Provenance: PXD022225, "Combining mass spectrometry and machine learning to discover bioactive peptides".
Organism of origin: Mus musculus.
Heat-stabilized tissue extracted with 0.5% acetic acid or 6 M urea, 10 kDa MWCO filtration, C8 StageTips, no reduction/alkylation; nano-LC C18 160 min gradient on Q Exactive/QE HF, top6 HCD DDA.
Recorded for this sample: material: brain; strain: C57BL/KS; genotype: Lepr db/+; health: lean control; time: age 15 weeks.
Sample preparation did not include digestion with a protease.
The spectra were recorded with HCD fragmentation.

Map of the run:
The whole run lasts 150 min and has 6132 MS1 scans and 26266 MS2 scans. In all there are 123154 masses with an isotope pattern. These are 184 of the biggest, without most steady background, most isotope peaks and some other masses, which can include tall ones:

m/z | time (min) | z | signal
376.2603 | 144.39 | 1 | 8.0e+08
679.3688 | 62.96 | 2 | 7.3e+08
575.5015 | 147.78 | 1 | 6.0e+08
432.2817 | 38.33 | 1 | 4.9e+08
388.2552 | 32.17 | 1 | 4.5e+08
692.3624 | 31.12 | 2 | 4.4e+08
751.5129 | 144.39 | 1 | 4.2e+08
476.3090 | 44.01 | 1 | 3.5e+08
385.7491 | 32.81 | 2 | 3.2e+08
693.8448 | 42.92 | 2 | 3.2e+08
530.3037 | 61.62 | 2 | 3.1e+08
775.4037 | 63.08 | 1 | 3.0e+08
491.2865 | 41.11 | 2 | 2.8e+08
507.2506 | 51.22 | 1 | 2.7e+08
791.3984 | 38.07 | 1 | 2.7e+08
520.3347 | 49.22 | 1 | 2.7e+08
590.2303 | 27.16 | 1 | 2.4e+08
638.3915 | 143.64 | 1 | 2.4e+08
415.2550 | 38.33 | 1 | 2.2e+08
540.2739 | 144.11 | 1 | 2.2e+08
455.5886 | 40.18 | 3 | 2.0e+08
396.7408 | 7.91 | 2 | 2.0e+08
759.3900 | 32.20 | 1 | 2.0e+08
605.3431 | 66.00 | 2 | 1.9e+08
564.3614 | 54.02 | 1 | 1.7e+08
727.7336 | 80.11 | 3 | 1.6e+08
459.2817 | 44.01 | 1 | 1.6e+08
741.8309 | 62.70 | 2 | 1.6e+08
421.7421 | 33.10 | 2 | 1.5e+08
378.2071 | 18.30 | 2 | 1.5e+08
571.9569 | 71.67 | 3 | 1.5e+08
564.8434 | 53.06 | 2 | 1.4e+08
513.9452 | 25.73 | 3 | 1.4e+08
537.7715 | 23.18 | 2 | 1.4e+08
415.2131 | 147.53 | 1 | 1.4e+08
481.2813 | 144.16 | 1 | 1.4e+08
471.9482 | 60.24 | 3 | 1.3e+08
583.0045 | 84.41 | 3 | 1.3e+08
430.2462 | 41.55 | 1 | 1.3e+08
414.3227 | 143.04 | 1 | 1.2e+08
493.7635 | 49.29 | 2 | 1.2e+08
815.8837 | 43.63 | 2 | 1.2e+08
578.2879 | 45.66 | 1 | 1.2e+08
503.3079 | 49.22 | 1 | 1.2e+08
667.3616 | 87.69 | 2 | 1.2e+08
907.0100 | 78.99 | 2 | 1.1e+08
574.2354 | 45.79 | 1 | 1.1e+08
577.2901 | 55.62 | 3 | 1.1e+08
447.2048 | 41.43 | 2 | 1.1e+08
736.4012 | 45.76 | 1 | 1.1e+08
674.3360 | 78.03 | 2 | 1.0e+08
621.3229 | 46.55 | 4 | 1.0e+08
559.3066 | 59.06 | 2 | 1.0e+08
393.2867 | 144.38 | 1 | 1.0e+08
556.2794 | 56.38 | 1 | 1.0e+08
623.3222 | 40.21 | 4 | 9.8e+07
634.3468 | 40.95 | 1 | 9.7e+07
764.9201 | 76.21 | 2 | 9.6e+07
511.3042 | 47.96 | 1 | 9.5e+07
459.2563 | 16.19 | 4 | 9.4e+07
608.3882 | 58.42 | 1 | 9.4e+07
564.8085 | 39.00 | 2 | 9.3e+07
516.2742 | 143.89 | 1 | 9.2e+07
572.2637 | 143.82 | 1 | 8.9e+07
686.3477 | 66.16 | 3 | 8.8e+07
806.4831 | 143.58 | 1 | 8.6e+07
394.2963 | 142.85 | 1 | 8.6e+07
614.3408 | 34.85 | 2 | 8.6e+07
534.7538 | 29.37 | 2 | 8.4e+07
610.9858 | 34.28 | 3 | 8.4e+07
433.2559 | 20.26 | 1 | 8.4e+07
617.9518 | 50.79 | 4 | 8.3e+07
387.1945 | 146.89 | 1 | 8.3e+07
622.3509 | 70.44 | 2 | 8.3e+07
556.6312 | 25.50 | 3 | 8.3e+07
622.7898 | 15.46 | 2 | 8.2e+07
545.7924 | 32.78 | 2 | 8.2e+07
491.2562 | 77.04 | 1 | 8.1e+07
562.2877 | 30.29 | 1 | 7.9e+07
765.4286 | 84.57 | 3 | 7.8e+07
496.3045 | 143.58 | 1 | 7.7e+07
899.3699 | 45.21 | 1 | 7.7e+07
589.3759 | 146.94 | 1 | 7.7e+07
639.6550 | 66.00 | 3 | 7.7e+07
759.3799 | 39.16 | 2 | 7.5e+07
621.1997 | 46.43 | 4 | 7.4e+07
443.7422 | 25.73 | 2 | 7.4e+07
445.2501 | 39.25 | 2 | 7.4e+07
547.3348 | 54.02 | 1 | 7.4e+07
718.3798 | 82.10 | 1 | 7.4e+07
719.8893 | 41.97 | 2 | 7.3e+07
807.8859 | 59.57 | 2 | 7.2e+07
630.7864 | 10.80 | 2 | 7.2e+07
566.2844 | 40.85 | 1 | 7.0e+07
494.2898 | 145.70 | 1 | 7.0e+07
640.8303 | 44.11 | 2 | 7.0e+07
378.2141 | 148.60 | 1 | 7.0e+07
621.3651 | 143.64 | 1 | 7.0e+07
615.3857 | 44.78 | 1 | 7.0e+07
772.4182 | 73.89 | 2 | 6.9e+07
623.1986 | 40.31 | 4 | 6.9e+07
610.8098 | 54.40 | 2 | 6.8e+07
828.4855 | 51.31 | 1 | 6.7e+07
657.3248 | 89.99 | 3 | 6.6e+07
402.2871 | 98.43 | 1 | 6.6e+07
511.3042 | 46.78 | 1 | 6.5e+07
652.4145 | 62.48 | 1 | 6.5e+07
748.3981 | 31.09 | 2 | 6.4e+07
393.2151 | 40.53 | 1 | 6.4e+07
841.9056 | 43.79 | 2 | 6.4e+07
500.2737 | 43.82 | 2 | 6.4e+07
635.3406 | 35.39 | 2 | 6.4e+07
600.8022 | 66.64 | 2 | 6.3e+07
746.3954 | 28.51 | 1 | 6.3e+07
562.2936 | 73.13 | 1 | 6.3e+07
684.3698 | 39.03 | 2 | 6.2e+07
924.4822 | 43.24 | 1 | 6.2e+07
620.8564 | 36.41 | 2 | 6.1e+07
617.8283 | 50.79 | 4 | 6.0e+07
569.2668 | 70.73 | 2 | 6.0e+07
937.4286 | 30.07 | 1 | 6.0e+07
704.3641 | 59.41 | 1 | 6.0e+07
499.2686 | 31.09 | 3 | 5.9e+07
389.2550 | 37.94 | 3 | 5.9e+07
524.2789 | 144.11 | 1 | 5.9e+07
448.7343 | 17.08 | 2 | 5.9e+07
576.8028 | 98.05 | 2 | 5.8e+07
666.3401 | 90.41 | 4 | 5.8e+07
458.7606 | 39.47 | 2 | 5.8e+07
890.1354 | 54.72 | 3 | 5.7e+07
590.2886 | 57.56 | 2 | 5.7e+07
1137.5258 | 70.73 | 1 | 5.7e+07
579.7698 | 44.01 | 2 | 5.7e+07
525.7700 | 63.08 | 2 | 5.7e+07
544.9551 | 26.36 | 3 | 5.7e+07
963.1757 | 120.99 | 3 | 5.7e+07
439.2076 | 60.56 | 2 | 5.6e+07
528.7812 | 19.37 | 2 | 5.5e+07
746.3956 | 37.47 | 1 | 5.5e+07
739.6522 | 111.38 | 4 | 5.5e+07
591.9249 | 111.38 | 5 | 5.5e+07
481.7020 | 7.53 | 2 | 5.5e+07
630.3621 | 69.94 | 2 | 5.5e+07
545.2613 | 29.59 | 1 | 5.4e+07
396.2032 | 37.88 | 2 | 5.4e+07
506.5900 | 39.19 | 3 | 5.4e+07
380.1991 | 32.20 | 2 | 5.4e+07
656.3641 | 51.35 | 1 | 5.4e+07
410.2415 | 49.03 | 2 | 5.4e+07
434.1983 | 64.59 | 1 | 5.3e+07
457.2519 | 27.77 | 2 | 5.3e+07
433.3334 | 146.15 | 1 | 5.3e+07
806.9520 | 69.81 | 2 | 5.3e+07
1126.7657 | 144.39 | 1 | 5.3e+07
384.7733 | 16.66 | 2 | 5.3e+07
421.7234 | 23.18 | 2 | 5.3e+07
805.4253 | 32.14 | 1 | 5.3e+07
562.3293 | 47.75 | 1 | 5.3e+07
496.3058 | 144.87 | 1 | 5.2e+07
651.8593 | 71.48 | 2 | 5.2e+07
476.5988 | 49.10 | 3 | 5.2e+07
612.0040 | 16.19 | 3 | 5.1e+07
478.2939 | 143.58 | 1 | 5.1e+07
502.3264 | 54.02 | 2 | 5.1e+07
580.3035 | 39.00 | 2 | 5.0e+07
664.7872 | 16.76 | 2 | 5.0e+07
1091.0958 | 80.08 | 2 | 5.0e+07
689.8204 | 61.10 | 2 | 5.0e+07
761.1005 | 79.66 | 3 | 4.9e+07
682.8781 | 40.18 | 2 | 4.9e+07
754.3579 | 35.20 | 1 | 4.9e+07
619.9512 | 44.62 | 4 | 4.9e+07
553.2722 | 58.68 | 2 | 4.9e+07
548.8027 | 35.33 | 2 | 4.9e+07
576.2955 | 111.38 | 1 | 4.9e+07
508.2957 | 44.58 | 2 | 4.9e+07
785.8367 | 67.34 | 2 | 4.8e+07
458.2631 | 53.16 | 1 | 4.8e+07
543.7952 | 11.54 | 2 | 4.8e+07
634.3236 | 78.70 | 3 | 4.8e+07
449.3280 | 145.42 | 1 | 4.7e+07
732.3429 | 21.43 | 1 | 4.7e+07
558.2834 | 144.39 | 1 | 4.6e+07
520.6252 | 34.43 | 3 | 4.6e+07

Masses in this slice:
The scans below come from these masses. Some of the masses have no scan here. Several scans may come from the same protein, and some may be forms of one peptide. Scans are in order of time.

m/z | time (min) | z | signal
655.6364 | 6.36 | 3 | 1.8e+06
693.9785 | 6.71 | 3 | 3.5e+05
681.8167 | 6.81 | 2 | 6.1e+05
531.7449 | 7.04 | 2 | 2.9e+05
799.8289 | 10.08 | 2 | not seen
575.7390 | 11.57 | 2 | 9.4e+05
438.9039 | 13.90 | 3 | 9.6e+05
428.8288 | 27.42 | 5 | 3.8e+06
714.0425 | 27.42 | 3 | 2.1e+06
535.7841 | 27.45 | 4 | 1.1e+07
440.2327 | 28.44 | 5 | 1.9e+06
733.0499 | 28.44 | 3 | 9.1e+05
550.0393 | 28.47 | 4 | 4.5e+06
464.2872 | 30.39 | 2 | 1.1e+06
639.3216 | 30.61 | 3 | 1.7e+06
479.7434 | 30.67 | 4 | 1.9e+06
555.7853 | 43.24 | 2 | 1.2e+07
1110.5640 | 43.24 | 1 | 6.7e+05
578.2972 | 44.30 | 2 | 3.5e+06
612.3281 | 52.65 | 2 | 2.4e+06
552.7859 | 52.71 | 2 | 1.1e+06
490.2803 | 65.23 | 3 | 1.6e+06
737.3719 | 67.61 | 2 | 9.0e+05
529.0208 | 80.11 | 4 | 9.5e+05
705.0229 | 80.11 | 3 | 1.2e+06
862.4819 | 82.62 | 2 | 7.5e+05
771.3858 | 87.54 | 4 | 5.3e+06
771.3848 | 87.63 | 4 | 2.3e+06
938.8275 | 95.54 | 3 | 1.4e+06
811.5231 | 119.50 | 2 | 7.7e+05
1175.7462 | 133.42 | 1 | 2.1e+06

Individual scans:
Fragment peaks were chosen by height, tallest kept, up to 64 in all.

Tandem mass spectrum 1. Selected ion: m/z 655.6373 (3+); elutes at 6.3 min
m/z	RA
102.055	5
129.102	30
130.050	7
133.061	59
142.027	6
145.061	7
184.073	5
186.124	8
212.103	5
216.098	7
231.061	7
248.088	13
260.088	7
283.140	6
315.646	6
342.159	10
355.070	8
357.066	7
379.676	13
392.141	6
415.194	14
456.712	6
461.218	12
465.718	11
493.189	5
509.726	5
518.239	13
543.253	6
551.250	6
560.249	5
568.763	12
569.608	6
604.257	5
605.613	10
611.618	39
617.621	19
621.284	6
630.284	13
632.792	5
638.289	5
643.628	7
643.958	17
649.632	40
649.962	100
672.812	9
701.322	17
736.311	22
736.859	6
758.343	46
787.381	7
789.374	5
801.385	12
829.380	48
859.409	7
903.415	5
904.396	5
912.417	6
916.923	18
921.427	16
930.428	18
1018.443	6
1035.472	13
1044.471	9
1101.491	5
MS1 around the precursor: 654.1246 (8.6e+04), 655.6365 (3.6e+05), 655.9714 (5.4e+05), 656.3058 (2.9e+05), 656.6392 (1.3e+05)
Assigned peaks:
mz,ion
133.06,y1 +N
248.09,y2 +D
392.14,y4 +SG
493.19,y5 +T
621.28,y6 +K
736.31,y7 +D
921.43,y9 +GK
461.22,y9++
1035.47,y10 +N
518.24,y10++
568.76,y11++ +T
632.79,y13++ +GA
569.61,y17+++
130.05,b1 +[Acetyl]-S
415.19,b3 +ER
543.25,b4 +Q
630.28,b5 +S
315.65,b5++
701.32,b6 +A
758.34,b7 +G
379.68,b7++
829.38,b8 +A
930.43,b9 +T
465.72,b9++
1044.47,b10 +N
1101.49,b11 +G
551.25,b11++
672.81,b13++ +KD
736.86,b14++ +K
787.38,b15++ +T
859.41,b17++ +SG
916.92,b18++ +D
231.06,y2-NH3
604.26,y6-NH3
903.42,y9-H2O
904.40,y9-NH3
1018.44,y10-NH3
509.73,y10-NH3++
560.25,y11-NH3++
342.16,b6-H2O++
912.42,b9-H2O
456.71,b9-H2O++
102.06,a1
801.39,a8
649.63,parent-H2O+++
649.96,parent-NH3+++
145.06,int(SG)
186.12,int(GK)
216.10,int(QS)
260.09,int(SGD)
Match: [Acetyl]-SERQSAGATNGKDKTSGDN
Certainty: 0.99
Protein: Calmodulin regulator protein PCP4 (Pcp4, P63054)

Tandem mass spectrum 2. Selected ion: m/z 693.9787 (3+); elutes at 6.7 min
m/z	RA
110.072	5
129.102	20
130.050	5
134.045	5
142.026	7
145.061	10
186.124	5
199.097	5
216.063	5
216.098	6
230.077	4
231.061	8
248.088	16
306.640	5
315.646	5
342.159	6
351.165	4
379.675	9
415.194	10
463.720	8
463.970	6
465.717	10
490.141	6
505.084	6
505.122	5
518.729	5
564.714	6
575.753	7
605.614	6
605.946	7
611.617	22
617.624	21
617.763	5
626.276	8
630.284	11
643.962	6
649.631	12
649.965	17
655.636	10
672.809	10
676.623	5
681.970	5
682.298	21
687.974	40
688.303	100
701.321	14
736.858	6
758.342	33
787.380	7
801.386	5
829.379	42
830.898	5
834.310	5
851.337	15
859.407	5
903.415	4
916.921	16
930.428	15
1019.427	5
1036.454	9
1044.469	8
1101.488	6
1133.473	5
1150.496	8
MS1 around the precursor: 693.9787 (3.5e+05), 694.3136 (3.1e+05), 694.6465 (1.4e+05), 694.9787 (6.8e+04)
Against scan 1, the neutral mass is about 115.02 Da heavier. Recurring here: scan 1's b9++, b10, b11, b13++, b14++, b15++, b17++ and b18++. Shifted by that mass, divided by the ion's charge: scan 1's y1 to 248.09 (y2 here), y7 to 851.34 (y8 here), y9 to 1036.45 (y10 here), y9++ to 518.73 (y10++ here), y10 to 1150.50 (y11 here).
Assigned peaks:
mz,ion
134.05,y1 +D
248.09,y2 +N
851.34,y8
1036.45,y10 +GK
518.73,y10++
1150.50,y11 +N
575.75,y11++
626.28,y12++ +T
130.05,b1 +[Acetyl]-S
415.19,b3 +ER
630.28,b5 +QS
315.65,b5++
701.32,b6 +A
351.17,b6++
758.34,b7 +G
379.68,b7++
829.38,b8 +A
930.43,b9 +T
465.72,b9++
1044.47,b10 +N
1101.49,b11 +G
672.81,b13++ +KD
736.86,b14++ +K
787.38,b15++ +T
830.90,b16++ +S
859.41,b17++ +G
916.92,b18++ +D
230.08,y2-H2O
231.06,y2-NH3
490.14,y5-NH3
834.31,y8-NH3
1019.43,y10-NH3
1133.47,y11-NH3
617.76,y12-NH3++
199.10,b3-H2O++
306.64,b5-H2O++
342.16,b6-H2O++
801.39,a8
687.97,parent-H2O+++
688.30,parent-NH3+++
145.06,int(SG)
186.12,int(GK)
216.10,int(QS)
Match: [Acetyl]-SERQSAGATNGKDKTSGDND
Certainty: 0.99
Protein: Calmodulin regulator protein PCP4 (Pcp4, P63054)

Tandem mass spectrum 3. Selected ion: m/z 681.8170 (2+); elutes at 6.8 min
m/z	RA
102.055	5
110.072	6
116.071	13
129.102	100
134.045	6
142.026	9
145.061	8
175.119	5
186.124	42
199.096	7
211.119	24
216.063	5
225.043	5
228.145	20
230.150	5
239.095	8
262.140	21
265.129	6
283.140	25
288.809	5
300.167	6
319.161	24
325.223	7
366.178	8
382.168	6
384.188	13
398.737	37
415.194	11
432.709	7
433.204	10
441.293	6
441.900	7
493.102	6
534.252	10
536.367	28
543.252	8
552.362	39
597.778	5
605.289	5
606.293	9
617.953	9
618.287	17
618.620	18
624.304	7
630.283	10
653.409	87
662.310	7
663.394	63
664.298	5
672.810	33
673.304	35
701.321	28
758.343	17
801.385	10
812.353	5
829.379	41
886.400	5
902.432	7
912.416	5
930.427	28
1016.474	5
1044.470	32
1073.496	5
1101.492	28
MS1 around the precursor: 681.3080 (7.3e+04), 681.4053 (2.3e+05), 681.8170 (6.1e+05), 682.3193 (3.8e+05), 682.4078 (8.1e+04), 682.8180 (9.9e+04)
Compared with scan 1, this peptide measures about 602.27 Da lighter. Shared peaks include that scan's b4, b5, b6, b7, b8, b9, b10 and b11. Moved by the same mass: that scan's y7 to 134.05 (y1 here), y9 to 319.16 (y3 here), y10 to 433.20 (y4 here).
Assigned peaks:
mz,ion
134.05,y1 +D
262.14,y2 +K
319.16,y3 +G
433.20,y4 +N
534.25,y5 +T
605.29,y6 +A
662.31,y7 +G
415.19,b3 +[Acetyl]-SER
543.25,b4 +Q
630.28,b5 +S
701.32,b6 +A
758.34,b7 +G
829.38,b8 +A
930.43,b9 +T
1044.47,b10 +N
1101.49,b11 +G
812.35,b8-NH3
912.42,b9-H2O
606.29,b12-H2O++
102.06,a1
801.39,a8
902.43,a9
1016.47,a10
1073.50,a11
672.81,parent-H2O++
673.30,parent-NH3++
300.17,int(NGK)
Match: [Acetyl]-SERQSAGATNGKD
Certainty: 0.99
Protein: Calmodulin regulator protein PCP4 (Pcp4, P63054)

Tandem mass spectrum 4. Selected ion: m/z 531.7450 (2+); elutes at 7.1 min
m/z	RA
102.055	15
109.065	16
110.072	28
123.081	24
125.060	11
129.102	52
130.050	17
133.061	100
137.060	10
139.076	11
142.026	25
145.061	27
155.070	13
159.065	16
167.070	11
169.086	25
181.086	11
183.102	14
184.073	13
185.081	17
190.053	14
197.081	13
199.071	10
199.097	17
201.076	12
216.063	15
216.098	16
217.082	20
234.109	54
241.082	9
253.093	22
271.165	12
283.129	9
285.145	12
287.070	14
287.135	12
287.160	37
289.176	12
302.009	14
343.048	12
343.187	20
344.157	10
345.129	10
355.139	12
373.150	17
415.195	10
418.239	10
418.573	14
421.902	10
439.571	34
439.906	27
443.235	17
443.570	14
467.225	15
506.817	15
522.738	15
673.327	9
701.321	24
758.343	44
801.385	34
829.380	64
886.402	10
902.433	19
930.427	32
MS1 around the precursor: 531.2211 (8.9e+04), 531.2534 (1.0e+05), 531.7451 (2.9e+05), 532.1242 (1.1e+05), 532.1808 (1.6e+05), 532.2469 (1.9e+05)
Against scan 3, this peptide measures about 300.14 Da lighter. Shared peaks include that scan's b3, b6, b7, b8 and b9. Shifted by that mass: scan 3's y4 to 133.06 (y1 here), y5 to 234.11 (y2 here).
Assigned peaks:
mz,ion
133.06,y1 +N
234.11,y2 +T
467.23,y9++
130.05,b1 +[Acetyl]-S
415.20,b3 +ER
701.32,b6 +QSA
758.34,b7 +G
829.38,b8 +A
930.43,b9 +T
216.10,y2-H2O
217.08,y2-NH3
287.14,y3-H2O
344.16,y4-H2O
241.08,b2-H2O
102.06,a1
673.33,a6
801.39,a8
902.43,a9
522.74,parent-H2O++
443.24,int(RQSA)
Match: [Acetyl]-SERQSAGATN
Certainty: 0.95
Protein: Calmodulin regulator protein PCP4 (Pcp4, P63054)

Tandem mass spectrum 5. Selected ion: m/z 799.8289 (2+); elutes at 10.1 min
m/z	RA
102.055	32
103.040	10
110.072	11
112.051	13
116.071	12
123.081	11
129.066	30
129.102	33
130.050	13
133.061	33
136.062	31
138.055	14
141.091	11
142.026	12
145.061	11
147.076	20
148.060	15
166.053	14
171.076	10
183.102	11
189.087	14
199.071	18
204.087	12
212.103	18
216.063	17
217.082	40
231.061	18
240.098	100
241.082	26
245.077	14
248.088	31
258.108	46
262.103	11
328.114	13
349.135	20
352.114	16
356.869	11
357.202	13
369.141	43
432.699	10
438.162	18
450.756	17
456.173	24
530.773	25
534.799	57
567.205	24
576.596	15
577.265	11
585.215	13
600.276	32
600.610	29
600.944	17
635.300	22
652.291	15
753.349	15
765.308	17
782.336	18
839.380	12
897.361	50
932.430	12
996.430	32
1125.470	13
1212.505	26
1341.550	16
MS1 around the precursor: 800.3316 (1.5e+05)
Assigned peaks:
mz,ion
133.06,y1 +N
248.09,y2 +D
349.14,y3 +T
635.30,y6 +KSA
782.34,y7 +M[Oxidation]
897.36,y8 +D
996.43,y9 +V
1125.47,y10 +E
1212.51,y11 +S
1341.55,y12 +E
258.11,b2 +EQ
231.06,y2-NH3
765.31,y7-NH3
932.43,y9-CH4SO
240.10,b2-H2O
241.08,b2-NH3
369.14,b3-H2O
456.17,b4-H2O
585.22,b5-H2O
102.06,a1
189.09,int(ES-CO)
199.07,int(ES-H2O)
217.08,int(ES)
Match: EQESEVDM[Oxidation]KSATDN
Certainty: 0.99
Protein: NADH dehydrogenase [ubiquinone] iron-sulfur protein 8, mitochondrial (Ndufs8, Q8K3J1)

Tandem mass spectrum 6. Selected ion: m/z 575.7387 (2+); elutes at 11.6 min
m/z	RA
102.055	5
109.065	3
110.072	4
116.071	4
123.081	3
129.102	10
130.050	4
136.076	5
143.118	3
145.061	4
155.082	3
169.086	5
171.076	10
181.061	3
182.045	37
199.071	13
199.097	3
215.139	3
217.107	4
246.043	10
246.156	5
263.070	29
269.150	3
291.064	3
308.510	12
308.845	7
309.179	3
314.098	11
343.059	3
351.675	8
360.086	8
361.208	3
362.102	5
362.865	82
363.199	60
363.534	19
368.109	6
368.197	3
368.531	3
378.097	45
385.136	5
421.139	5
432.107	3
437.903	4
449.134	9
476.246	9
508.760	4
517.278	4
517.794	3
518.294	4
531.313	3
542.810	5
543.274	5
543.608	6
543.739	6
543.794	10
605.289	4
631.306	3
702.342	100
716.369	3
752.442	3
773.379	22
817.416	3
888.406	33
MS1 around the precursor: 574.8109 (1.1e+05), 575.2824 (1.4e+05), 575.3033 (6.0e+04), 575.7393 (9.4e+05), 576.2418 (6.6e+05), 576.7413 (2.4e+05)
Assigned peaks:
mz,ion
246.16,y2 +RA
476.25,y4 +TE
605.29,y5 +E
702.34,y6 +P
351.68,y6++
773.38,y7 +A
888.41,y8 +D
263.07,b2 +DM[Oxidation]
378.10,b3 +D
449.13,b4 +A
199.07,b2-CH4SO
314.10,b3-CH4SO
360.09,b3-H2O
385.14,b4-CH4SO
421.14,a4
543.74,parent-CH4SO++
102.06,imm. E
Match: DM[Oxidation]DAPETERA
Certainty: 0.99
Protein: Calmodulin regulator protein PCP4 (Pcp4, P63054)

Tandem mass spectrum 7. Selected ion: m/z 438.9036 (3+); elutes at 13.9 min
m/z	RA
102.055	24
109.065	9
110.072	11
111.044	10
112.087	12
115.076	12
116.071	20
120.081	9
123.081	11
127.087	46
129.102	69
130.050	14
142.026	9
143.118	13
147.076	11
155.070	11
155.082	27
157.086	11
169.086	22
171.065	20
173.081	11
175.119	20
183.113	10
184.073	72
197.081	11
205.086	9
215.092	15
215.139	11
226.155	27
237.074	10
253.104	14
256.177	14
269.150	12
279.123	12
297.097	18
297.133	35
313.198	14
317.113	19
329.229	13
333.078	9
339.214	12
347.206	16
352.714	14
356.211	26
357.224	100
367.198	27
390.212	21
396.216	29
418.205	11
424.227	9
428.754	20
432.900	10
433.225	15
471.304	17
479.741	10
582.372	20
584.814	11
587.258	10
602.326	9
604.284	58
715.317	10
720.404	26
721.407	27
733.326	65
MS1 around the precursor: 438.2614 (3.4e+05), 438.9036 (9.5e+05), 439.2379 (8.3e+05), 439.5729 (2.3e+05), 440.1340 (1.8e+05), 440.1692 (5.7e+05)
Assigned peaks:
mz,ion
147.08,y1 +Q
418.21,y3 +RD
604.28,y4 +W
733.33,y5 +E
479.74,y7++ +PK
256.18,b2 +RV
357.22,b3 +T
582.37,b5 +PK
356.21,b6++ +E
584.81,b9++ +WRD
130.05,y1-NH3
587.26,y4-NH3
715.32,y5-H2O
120.08,b2-NH3++
339.21,b3-H2O
347.21,b6-H2O++
329.23,a3
432.90,parent-H2O+++
433.23,parent-NH3+++
102.06,imm. E
112.09,imm. R-NH3
Match: RVTPKEWRDQ
Certainty: 0.99
Protein: Cytochrome c oxidase subunit 7B, mitochondrial (Cox7b, P56393)

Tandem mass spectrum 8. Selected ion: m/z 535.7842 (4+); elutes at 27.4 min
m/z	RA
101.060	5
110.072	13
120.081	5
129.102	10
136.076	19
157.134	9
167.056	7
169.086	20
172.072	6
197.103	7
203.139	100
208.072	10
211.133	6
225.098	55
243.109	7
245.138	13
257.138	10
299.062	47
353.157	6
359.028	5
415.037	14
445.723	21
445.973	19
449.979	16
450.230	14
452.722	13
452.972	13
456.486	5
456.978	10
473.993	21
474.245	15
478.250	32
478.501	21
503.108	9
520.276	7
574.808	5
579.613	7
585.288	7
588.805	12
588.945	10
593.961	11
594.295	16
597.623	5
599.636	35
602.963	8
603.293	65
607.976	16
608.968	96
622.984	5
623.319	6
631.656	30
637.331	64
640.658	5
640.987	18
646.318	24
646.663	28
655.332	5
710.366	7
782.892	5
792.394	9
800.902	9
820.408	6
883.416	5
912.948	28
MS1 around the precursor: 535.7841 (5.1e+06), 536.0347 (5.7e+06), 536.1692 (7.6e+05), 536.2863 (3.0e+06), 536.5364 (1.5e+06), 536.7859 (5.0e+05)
Assigned peaks:
mz,ion
203.14,y2 +LA
478.25,y13+++
225.10,b2 +SH
353.16,b3 +Q
520.28,b9++
588.81,b10++ +H
646.32,b11++ +D
710.37,b12++ +K
820.41,b14++ +YG
585.29,b15+++ +N
912.95,b16++ +A
608.97,b16+++
646.66,b17+++ +I
474.25,y9-NH3++
782.89,b13-H2O++
197.10,a2
172.07,int(GN)
243.11,int(GNA)
110.07,imm. H
120.08,imm. F
136.08,imm. Y
Match: SHQKRAPSFHDKYGNAILA
Certainty: 0.99
Protein: Cytochrome c oxidase subunit 7B, mitochondrial (Cox7b, P56393)

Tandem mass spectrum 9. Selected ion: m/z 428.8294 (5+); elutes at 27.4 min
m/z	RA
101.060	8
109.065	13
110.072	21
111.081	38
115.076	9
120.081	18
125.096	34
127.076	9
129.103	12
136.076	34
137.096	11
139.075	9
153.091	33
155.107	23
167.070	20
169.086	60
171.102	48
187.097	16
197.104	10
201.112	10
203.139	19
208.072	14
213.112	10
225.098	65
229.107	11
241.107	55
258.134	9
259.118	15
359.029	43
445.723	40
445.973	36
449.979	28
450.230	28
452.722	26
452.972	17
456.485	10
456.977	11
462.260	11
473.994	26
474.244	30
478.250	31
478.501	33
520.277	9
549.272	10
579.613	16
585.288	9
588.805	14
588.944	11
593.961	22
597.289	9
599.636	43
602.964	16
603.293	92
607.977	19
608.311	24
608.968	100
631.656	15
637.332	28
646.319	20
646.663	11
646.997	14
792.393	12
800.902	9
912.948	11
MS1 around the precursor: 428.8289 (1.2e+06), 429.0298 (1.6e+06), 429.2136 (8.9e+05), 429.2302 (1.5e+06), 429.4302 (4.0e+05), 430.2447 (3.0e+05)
The same neutral mass as scan 8, in a different charge state and at about the same time. Recurring here: that scan's b10++, b11++, b15+++, b16++, b16+++, b17+++, y2 and y13+++.
Assigned peaks:
mz,ion
203.14,y2 +LA
478.25,y13+++
225.10,b2 +SH
520.28,b9++
588.81,b10++ +H
646.32,b11++ +D
585.29,b15+++
912.95,b16++ +A
608.97,b16+++
646.66,b17+++ +I
474.24,y9-NH3++
197.10,a2
110.07,imm. H
120.08,imm. F
136.08,imm. Y
647.00,b17+++ isotope
Match: SHQKRAPSFHDKYGNAILA
Certainty: 0.90
Protein: Cytochrome c oxidase subunit 7B, mitochondrial (Cox7b, P56393)

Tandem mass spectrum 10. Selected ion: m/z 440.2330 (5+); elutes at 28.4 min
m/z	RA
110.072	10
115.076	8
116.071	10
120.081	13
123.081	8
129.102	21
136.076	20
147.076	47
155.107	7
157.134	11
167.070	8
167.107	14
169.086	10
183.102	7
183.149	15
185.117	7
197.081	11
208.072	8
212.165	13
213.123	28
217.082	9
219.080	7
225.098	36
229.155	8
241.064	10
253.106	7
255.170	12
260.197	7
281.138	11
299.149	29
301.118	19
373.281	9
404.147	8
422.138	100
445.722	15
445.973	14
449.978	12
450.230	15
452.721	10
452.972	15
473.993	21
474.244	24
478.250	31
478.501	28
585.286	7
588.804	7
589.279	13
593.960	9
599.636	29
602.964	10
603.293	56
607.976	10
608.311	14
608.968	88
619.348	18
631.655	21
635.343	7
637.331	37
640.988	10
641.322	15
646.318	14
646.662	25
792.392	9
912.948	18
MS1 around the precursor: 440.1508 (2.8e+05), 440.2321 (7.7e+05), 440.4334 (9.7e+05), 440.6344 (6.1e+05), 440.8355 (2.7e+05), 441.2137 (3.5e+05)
Compared with scan 9, the neutral mass is about 57.02 Da heavier. The peaks in common include scan 9's b2, b10++, b11++, b15+++, b16++, b16+++ and b17+++.
Assigned peaks:
mz,ion
147.08,y2 +AG
225.10,b2 +SH
213.12,b5+++ +QKR
588.80,b10++
646.32,b11++ +D
585.29,b15+++
912.95,b16++ +A
608.97,b16+++
646.66,b17+++ +I
619.35,b5-H2O
110.07,imm. H
120.08,imm. F
136.08,imm. Y
Match: SHQKRAPSFHDKYGNAILAG
Certainty: 0.90
Protein: Cytochrome c oxidase subunit 7B, mitochondrial (Cox7b, P56393)

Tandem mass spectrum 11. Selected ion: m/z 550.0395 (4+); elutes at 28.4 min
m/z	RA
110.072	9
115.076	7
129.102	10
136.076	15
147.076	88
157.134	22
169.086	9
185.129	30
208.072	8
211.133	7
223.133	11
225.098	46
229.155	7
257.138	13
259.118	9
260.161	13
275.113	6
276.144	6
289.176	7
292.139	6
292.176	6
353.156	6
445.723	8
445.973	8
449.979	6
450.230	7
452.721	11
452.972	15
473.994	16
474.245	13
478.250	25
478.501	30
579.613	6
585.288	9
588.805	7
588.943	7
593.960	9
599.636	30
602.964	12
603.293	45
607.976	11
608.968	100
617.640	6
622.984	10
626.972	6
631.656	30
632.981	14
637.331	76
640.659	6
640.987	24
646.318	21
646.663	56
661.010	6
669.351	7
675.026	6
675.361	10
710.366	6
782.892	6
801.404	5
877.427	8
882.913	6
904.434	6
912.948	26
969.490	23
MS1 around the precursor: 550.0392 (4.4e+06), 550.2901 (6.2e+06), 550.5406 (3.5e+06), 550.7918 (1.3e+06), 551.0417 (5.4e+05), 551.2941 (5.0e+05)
The same neutral mass as scan 10, in a different charge state and at about the same time. Recurring here: that scan's b2, b10++, b11++, b15+++, b16++, b16+++, b17+++ and y2.
Assigned peaks:
mz,ion
147.08,y2 +AG
260.16,y3 +L
225.10,b2 +SH
353.16,b3 +Q
588.81,b10++
646.32,b11++ +D
710.37,b12++ +K
877.43,b15++ +YGN
585.29,b15+++
912.95,b16++ +A
608.97,b16+++
969.49,b17++ +I
646.66,b17+++
782.89,b13-H2O++
904.43,b16-NH3++
157.13,int(AI-CO)
185.13,int(AI)
110.07,imm. H
136.08,imm. Y
Match: SHQKRAPSFHDKYGNAILAG
Certainty: 0.90
Protein: Cytochrome c oxidase subunit 7B, mitochondrial (Cox7b, P56393)

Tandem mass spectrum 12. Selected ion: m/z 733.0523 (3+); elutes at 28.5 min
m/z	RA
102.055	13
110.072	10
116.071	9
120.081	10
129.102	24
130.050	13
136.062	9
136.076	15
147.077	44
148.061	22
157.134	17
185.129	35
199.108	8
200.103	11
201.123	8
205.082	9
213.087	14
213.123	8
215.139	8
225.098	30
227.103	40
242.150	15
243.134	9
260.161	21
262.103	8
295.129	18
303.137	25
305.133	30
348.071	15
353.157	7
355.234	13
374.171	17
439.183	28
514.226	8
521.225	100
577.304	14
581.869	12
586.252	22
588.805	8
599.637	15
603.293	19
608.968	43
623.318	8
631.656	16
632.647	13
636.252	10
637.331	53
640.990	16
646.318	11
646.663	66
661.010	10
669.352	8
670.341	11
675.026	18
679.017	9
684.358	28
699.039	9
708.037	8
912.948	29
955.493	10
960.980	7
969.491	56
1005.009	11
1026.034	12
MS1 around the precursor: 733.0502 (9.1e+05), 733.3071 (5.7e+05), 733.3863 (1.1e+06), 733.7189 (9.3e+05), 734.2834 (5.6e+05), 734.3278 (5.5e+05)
The same neutral mass as scan 11, at another charge and at about the same time. Recurring here: that scan's b2, b3, b10++, b11++, b16++, b17++, y2 and y3.
Assigned peaks:
mz,ion
147.08,y2 +AG
260.16,y3 +L
225.10,b2 +SH
353.16,b3 +Q
588.81,b10++
646.32,b11++ +D
912.95,b16++
969.49,b17++ +I
1026.03,b18++ +L
242.15,y3-H2O
355.23,y4-H2O
960.98,b17-NH3++
110.07,imm. H
120.08,imm. F
136.08,imm. Y
Match: SHQKRAPSFHDKYGNAILAG
Certainty: 0.90
Protein: Cytochrome c oxidase subunit 7B, mitochondrial (Cox7b, P56393)

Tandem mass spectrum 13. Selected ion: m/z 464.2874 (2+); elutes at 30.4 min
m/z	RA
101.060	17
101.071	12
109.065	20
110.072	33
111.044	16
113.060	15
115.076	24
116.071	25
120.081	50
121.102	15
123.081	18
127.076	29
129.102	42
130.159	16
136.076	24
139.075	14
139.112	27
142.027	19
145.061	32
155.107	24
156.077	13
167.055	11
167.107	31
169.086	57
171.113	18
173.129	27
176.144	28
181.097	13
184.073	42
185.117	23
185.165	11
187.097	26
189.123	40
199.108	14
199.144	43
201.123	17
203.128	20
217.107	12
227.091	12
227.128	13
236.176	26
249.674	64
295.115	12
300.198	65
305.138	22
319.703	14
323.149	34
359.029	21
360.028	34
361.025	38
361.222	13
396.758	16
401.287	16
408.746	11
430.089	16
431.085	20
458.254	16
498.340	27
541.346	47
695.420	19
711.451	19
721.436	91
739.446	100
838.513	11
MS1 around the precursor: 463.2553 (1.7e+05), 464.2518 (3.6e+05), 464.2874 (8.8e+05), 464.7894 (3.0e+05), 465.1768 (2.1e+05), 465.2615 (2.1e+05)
Assigned peaks:
mz,ion
189.12,y2 +VA
201.12,b2 +IS
541.35,b5 +RLA
319.70,b6++ +P
739.45,b7 +T
838.51,b8 +V
171.11,y2-H2O
721.44,b7-H2O
361.22,b7-H2O++
173.13,a2
711.45,a7
Match: ISRLAPTVA
Certainty: 0.95
Protein: Transmembrane protein 33 (Tmem33, Q9CR67)

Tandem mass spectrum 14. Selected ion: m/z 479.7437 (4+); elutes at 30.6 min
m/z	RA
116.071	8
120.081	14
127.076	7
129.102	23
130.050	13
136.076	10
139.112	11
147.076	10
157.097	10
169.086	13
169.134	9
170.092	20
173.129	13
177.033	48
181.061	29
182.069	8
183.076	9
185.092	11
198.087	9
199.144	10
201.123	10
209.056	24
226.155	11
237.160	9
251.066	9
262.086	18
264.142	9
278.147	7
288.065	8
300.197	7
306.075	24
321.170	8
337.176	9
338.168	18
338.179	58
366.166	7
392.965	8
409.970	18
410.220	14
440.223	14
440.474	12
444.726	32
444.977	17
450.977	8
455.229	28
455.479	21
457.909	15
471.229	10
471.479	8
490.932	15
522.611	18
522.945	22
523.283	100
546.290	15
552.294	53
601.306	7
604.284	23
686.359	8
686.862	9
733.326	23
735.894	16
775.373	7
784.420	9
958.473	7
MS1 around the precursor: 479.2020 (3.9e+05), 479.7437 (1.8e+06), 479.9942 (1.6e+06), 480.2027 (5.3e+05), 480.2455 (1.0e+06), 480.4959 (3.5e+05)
Compared with scan 7, this peptide measures about 601.26 Da heavier. The peaks in common include that scan's y1, y4 and y5. Moved by the same mass: that scan's b3 to 958.47 (b9 here).
Assigned peaks:
mz,ion
147.08,y1 +Q
604.28,y4 +WRD
733.33,y5 +E
686.36,y11++
457.91,y11+++
735.89,y12++ +V
490.93,y12+++
784.42,y13++ +P
523.28,y13+++
601.31,y15+++ +M[Oxidation]S
262.09,b2 +NM[Oxidation]
958.47,b9
130.05,y1-NH3
198.09,b2-CH4SO
471.23,b9-NH3++
686.86,y11++ isotope
Match: NM[Oxidation]SPVGRVTPKEWRDQ
Certainty: 0.99
Protein: Cytochrome c oxidase subunit 7B, mitochondrial (Cox7b, P56393)

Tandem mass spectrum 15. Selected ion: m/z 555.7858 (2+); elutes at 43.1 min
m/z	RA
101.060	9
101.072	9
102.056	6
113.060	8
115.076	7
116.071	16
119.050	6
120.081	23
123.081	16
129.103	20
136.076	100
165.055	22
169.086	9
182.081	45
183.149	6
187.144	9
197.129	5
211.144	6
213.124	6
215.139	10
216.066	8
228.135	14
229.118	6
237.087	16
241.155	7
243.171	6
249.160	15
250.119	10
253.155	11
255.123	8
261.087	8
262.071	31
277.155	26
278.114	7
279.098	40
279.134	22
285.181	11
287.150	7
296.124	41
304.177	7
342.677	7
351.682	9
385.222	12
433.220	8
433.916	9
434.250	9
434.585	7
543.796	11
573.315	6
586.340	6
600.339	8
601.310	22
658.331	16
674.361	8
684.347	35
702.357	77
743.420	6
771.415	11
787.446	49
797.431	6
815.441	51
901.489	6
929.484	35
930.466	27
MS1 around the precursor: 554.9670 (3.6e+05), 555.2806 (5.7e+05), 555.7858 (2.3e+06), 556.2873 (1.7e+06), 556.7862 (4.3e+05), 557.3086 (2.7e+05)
Assigned peaks:
mz,ion
182.08,y1 +Y
296.12,y2 +N
304.18,b2 +FR
433.22,b3 +E
601.31,b5 +PA
702.36,b6 +T
351.68,b6++
815.44,b7 +I
929.48,b8 +N
278.11,y2-H2O
279.10,y2-NH3
287.15,b2-NH3
684.35,b6-H2O
342.68,b6-H2O++
797.43,b7-H2O
573.32,a5
674.36,a6
787.45,a7
901.49,a8
187.14,int(TI-CO)
197.13,int(TI-H2O)
215.14,int(TI)
228.14,int(IN)
102.06,imm. E
120.08,imm. F
136.08,imm. Y
Match: FREPATINY
Certainty: 0.99
Protein: NADH dehydrogenase [ubiquinone] iron-sulfur protein 8, mitochondrial (Ndufs8, Q8K3J1)

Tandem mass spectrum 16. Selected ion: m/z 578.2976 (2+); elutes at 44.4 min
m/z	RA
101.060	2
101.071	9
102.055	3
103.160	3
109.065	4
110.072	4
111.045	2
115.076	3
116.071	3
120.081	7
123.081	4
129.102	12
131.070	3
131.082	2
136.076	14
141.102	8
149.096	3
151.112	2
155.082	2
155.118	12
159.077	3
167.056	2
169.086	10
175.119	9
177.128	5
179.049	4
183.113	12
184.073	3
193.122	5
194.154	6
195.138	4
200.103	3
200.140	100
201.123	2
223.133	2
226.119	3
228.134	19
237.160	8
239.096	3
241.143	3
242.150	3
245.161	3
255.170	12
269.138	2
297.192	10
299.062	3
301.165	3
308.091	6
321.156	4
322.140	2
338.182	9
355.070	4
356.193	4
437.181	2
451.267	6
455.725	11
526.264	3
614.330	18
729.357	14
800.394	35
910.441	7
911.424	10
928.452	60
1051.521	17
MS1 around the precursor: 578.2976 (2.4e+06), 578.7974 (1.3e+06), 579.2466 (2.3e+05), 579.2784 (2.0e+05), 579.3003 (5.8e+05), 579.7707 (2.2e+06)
Assigned peaks:
mz,ion
175.12,y1 +R
338.18,y2 +Y
451.27,y3 +L
614.33,y4 +Y
729.36,y5 +D
800.39,y6 +A
928.45,y7 +Q
228.13,b2 +NI
356.19,b3 +Q
321.16,y2-NH3
910.44,y7-H2O
911.42,y7-NH3
455.73,y7-H2O++
200.14,a2
200.10,int(QA)
242.15,int(IQ)
101.07,imm. Q
136.08,imm. Y
Match: NIQADYLYR
Certainty: 0.99
Protein: NADH dehydrogenase [ubiquinone] iron-sulfur protein 8, mitochondrial (Ndufs8, Q8K3J1)

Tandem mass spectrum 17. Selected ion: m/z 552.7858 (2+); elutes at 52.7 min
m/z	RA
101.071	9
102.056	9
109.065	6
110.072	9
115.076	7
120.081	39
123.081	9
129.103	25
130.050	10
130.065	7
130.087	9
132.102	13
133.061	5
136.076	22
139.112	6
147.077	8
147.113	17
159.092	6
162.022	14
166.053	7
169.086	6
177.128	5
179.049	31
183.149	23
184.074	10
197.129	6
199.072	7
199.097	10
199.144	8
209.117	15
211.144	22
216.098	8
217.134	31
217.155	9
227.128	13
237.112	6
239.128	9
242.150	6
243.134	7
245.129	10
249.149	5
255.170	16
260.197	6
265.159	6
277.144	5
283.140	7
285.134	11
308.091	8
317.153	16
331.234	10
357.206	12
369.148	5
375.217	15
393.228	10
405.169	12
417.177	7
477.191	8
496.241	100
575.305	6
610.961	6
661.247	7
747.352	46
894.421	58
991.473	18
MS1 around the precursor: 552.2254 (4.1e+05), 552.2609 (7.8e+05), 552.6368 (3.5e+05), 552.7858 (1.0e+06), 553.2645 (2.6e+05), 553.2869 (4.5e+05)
Assigned peaks: none made
Match: no reliable match

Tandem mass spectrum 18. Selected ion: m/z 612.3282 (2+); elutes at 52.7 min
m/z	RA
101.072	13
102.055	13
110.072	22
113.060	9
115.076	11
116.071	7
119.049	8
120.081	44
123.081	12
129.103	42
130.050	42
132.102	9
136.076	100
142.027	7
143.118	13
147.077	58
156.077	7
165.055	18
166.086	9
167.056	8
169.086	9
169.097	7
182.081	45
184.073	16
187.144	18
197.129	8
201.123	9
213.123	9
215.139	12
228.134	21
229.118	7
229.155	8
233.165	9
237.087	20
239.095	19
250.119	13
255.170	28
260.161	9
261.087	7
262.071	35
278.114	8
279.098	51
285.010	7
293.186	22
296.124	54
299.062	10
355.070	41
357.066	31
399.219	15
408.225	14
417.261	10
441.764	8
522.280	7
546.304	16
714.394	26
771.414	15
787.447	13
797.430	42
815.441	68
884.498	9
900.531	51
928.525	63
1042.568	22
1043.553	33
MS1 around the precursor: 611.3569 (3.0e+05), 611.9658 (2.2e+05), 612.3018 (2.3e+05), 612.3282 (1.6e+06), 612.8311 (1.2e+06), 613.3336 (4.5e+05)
Compared with scan 15, this peptide measures about 113.08 Da heavier. Recurring here: that scan's y1 and y2. Shifted by that mass, divided by the ion's charge: scan 15's b2 to 417.26 (b3 here), b3 to 546.30 (b4 here), b5 to 714.39 (b6 here), b6 to 815.44 (b7 here), b6++ to 408.23 (b7++ here).
Assigned peaks:
mz,ion
182.08,y1 +Y
296.12,y2 +N
417.26,b3 +LFR
546.30,b4 +E
714.39,b6 +PA
815.44,b7 +T
408.23,b7++
928.53,b8 +I
1042.57,b9 +N
278.11,y2-H2O
279.10,y2-NH3
797.43,b7-H2O
399.22,b7-H2O++
233.17,a2
787.45,a7
900.53,a8
169.10,int(PA)
187.14,int(TI-CO)
197.13,int(TI-H2O)
215.14,int(TI)
228.13,int(IN)
102.06,imm. E
120.08,imm. F
136.08,imm. Y
Match: LFREPATINY
Certainty: 0.99
Protein: NADH dehydrogenase [ubiquinone] iron-sulfur protein 8, mitochondrial (Ndufs8, Q8K3J1)

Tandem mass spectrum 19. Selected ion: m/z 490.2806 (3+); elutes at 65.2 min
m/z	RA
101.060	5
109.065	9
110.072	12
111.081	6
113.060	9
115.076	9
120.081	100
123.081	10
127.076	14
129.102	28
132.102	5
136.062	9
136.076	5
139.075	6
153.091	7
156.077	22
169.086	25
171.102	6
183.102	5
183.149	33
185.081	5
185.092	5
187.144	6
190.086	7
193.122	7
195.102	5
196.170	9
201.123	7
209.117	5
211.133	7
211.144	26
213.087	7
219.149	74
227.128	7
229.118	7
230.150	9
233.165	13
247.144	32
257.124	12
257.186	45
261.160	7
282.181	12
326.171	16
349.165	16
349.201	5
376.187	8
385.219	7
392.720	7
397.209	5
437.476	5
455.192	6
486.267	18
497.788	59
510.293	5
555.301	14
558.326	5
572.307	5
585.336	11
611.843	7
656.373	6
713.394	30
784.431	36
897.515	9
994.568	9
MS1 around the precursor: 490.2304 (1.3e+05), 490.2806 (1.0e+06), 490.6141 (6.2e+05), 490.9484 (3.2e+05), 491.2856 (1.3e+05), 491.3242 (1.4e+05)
Assigned peaks:
mz,ion
156.08,y1 +H
257.12,y2 +T
385.22,y3 +K
486.27,y4 +T
585.34,y5 +V
656.37,y6 +A
713.39,y7 +G
784.43,y8 +A
392.72,y8++
897.52,y9 +L
994.57,y10 +P
497.79,y10++
555.30,y11++ +D
611.84,y12++ +L
247.14,b2 +VF
572.31,b5 +LDP
219.15,a2
183.15,int(PL-CO)
185.09,int(DP-CO)
201.12,int(VT)
211.14,int(PL)
213.09,int(DP)
229.12,int(LD)
230.15,int(TK)
233.17,int(FL-CO)
261.16,int(FL)
282.18,int(PLA)
326.17,int(LDP)
376.19,int(FLD)
397.21,int(DPLA)
110.07,imm. H
120.08,imm. F
Match: VFLDPLAGAVTKTH
Certainty: 0.99
Protein: WASH complex subunit 1 (Washc1, Q8VDD8)

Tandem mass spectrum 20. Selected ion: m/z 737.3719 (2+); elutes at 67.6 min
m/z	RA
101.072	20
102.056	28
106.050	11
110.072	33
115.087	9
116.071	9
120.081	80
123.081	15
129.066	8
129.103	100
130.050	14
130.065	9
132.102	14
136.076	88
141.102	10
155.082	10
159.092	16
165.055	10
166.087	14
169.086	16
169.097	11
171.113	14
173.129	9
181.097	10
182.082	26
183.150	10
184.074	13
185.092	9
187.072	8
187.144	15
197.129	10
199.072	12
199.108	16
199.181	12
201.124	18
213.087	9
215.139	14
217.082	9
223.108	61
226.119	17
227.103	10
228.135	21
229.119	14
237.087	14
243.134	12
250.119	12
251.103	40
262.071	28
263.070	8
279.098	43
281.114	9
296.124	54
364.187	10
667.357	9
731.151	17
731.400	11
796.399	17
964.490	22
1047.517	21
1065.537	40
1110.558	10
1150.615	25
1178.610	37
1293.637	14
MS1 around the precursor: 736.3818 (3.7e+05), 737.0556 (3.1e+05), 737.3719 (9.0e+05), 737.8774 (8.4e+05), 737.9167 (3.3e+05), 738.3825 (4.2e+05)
Relative to scan 18, this peptide measures about 250.09 Da heavier. Shared peaks include that scan's y1 and y2. Shifted by that mass: scan 18's b3 to 667.36 (b5 here), b4 to 796.40 (b6 here), b6 to 964.49 (b8 here), b7 to 1065.54 (b9 here).
Assigned peaks:
mz,ion
182.08,y1 +Y
296.12,y2 +N
1110.56,y9
251.10,b2 +SY
364.19,b3 +L
667.36,b5 +FR
796.40,b6 +E
964.49,b8 +PA
1065.54,b9 +T
279.10,y2-NH3
1047.52,b9-H2O
223.11,a2
141.10,int(PA-CO)
169.10,int(PA)
187.14,int(TI-CO)
197.13,int(TI-H2O)
199.11,int(EP-CO)
215.14,int(TI)
227.10,int(EP)
228.14,int(IN)
102.06,imm. E
120.08,imm. F
136.08,imm. Y
Match: SYLFREPATINY
Certainty: 0.99
Protein: NADH dehydrogenase [ubiquinone] iron-sulfur protein 8, mitochondrial (Ndufs8, Q8K3J1)

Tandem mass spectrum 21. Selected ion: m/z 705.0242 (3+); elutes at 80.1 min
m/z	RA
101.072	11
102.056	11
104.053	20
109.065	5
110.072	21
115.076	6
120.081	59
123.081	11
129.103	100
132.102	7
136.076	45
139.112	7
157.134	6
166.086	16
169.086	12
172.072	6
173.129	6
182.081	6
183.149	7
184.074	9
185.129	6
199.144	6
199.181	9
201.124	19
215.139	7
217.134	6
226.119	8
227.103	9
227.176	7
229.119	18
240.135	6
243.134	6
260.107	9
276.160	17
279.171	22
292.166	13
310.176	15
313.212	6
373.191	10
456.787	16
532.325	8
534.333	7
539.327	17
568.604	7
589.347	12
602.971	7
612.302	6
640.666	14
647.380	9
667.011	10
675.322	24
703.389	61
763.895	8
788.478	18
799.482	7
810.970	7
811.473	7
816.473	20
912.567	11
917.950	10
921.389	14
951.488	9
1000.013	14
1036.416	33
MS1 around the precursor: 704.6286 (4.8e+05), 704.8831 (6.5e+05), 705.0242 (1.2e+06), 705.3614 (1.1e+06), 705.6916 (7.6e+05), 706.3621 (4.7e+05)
Assigned peaks:
mz,ion
166.09,y1 +F
279.17,y2 +L
539.33,y9++
675.32,b7
921.39,b9 +MD
1036.42,b10 +D
917.95,b17++
102.06,a1
260.11,int(GAM)
104.05,imm. M
120.08,imm. F
Match: ERGGFGAMDDPFKNKALLF
Certainty: 0.90
Protein: Epidermal growth factor receptor substrate 15-like 1 (Eps15l1, Q60902)

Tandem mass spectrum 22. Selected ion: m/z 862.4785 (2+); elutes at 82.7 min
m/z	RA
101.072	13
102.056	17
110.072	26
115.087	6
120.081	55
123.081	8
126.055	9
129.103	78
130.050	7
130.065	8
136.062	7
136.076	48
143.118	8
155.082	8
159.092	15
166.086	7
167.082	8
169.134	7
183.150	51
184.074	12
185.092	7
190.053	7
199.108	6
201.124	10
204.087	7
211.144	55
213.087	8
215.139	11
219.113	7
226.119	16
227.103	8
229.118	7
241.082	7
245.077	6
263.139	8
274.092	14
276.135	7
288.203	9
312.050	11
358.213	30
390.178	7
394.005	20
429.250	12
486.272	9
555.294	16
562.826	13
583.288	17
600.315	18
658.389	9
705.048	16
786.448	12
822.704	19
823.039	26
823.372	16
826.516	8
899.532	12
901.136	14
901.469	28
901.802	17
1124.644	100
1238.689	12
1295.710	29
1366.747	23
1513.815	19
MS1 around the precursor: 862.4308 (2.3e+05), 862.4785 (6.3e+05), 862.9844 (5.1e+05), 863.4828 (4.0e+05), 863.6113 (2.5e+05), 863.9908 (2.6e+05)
Assigned peaks:
mz,ion
288.20,y2 +RL
658.39,y5 +EQL
786.45,y6 +Q
899.53,y7 +L
1124.64,y9 +PQ
562.83,y9++
1238.69,y10 +N
1295.71,y11 +G
1366.75,y12 +A
1513.82,y13 +F
211.14,b2 +PL
358.21,b3 +F
429.25,b4 +A
486.27,b5 +G
600.32,b6 +N
583.29,b6-NH3
183.15,a2
219.11,int(FA)
226.12,int(PQ)
276.14,int(FAG)
390.18,int(FAGN)
101.07,imm. Q
102.06,imm. E
120.08,imm. F
Match: PLFAGNPQLQEQLRL
Certainty: 0.99
Protein: Ubiquilin-4 (Ubqln4, Q99NB8)

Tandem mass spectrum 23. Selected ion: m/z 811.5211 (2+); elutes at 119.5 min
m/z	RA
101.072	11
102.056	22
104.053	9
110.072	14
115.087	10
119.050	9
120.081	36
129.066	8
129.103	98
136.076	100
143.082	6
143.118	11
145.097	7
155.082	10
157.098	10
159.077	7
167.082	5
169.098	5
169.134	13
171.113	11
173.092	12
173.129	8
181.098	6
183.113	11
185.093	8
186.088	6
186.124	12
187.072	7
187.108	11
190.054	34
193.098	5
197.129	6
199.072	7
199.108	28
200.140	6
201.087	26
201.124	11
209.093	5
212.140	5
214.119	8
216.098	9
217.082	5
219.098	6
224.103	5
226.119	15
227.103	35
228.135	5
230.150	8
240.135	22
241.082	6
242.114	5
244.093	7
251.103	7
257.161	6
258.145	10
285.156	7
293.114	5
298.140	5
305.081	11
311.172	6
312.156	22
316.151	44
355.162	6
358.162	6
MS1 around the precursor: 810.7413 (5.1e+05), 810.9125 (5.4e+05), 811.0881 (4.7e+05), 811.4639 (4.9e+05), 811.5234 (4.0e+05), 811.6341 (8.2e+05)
Assigned peaks: none made
Match: unknown

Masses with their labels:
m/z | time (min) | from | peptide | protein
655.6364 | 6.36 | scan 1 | [Acetyl]-SERQSAGATNGKDKTSGDN | Pcp4
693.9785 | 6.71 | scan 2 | [Acetyl]-SERQSAGATNGKDKTSGDND | Pcp4
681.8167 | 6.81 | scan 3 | [Acetyl]-SERQSAGATNGKD | Pcp4
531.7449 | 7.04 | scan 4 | [Acetyl]-SERQSAGATN | Pcp4
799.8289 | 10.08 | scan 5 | EQESEVDM[Oxidation]KSATDN | Ndufs8
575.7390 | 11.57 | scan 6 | DM[Oxidation]DAPETERA | Pcp4
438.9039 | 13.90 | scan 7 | RVTPKEWRDQ | Cox7b
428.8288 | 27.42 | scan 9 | SHQKRAPSFHDKYGNAILA | Cox7b
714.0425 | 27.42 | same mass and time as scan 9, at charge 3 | SHQKRAPSFHDKYGNAILA | Cox7b
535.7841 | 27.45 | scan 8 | SHQKRAPSFHDKYGNAILA | Cox7b
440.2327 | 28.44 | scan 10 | SHQKRAPSFHDKYGNAILAG | Cox7b
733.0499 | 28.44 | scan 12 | SHQKRAPSFHDKYGNAILAG | Cox7b
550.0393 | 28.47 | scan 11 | SHQKRAPSFHDKYGNAILAG | Cox7b
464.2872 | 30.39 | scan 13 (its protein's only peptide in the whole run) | ISRLAPTVA | Tmem33 (rests on one peptide)
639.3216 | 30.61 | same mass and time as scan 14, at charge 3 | NM[Oxidation]SPVGRVTPKEWRDQ | Cox7b
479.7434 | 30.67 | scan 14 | NM[Oxidation]SPVGRVTPKEWRDQ | Cox7b
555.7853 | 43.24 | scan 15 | FREPATINY | Ndufs8
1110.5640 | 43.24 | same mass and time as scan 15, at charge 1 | FREPATINY | Ndufs8
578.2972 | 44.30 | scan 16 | NIQADYLYR | Ndufs8
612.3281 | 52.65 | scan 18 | LFREPATINY | Ndufs8
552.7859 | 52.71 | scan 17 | unknown | -
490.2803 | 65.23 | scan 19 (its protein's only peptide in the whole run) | VFLDPLAGAVTKTH | Washc1 (rests on one peptide)
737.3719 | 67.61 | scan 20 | SYLFREPATINY | Ndufs8
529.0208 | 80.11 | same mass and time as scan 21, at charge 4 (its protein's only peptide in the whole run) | ERGGFGAMDDPFKNKALLF | Eps15l1 (rests on one peptide)
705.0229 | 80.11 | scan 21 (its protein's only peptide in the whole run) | ERGGFGAMDDPFKNKALLF | Eps15l1 (rests on one peptide)
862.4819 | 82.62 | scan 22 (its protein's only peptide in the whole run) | PLFAGNPQLQEQLRL | Ubqln4 (rests on one peptide)
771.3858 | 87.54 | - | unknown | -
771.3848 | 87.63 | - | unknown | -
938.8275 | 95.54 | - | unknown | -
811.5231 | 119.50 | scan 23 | unknown | -
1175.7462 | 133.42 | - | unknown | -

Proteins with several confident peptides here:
- Scans 1, 2, 3, 4 and 6: 5 peptides of Calmodulin regulator protein PCP4 (Pcp4, P63054). These scans cover residues 2-21 and 33-42 of its 62 residues.
- Scans 5, 15, 16, 18 and 20: 5 peptides of NADH dehydrogenase [ubiquinone] iron-sulfur protein 8, mitochondrial (Ndufs8, Q8K3J1). These scans cover residues 43-56, 75-86 and 204-212 of its 212 residues.
- Scans 7, 8, 9, 10, 11, 12 and 14: 4 peptides of Cytochrome c oxidase subunit 7B, mitochondrial (Cox7b, P56393). These scans cover residues 25-44 and 65-80 of its 80 residues.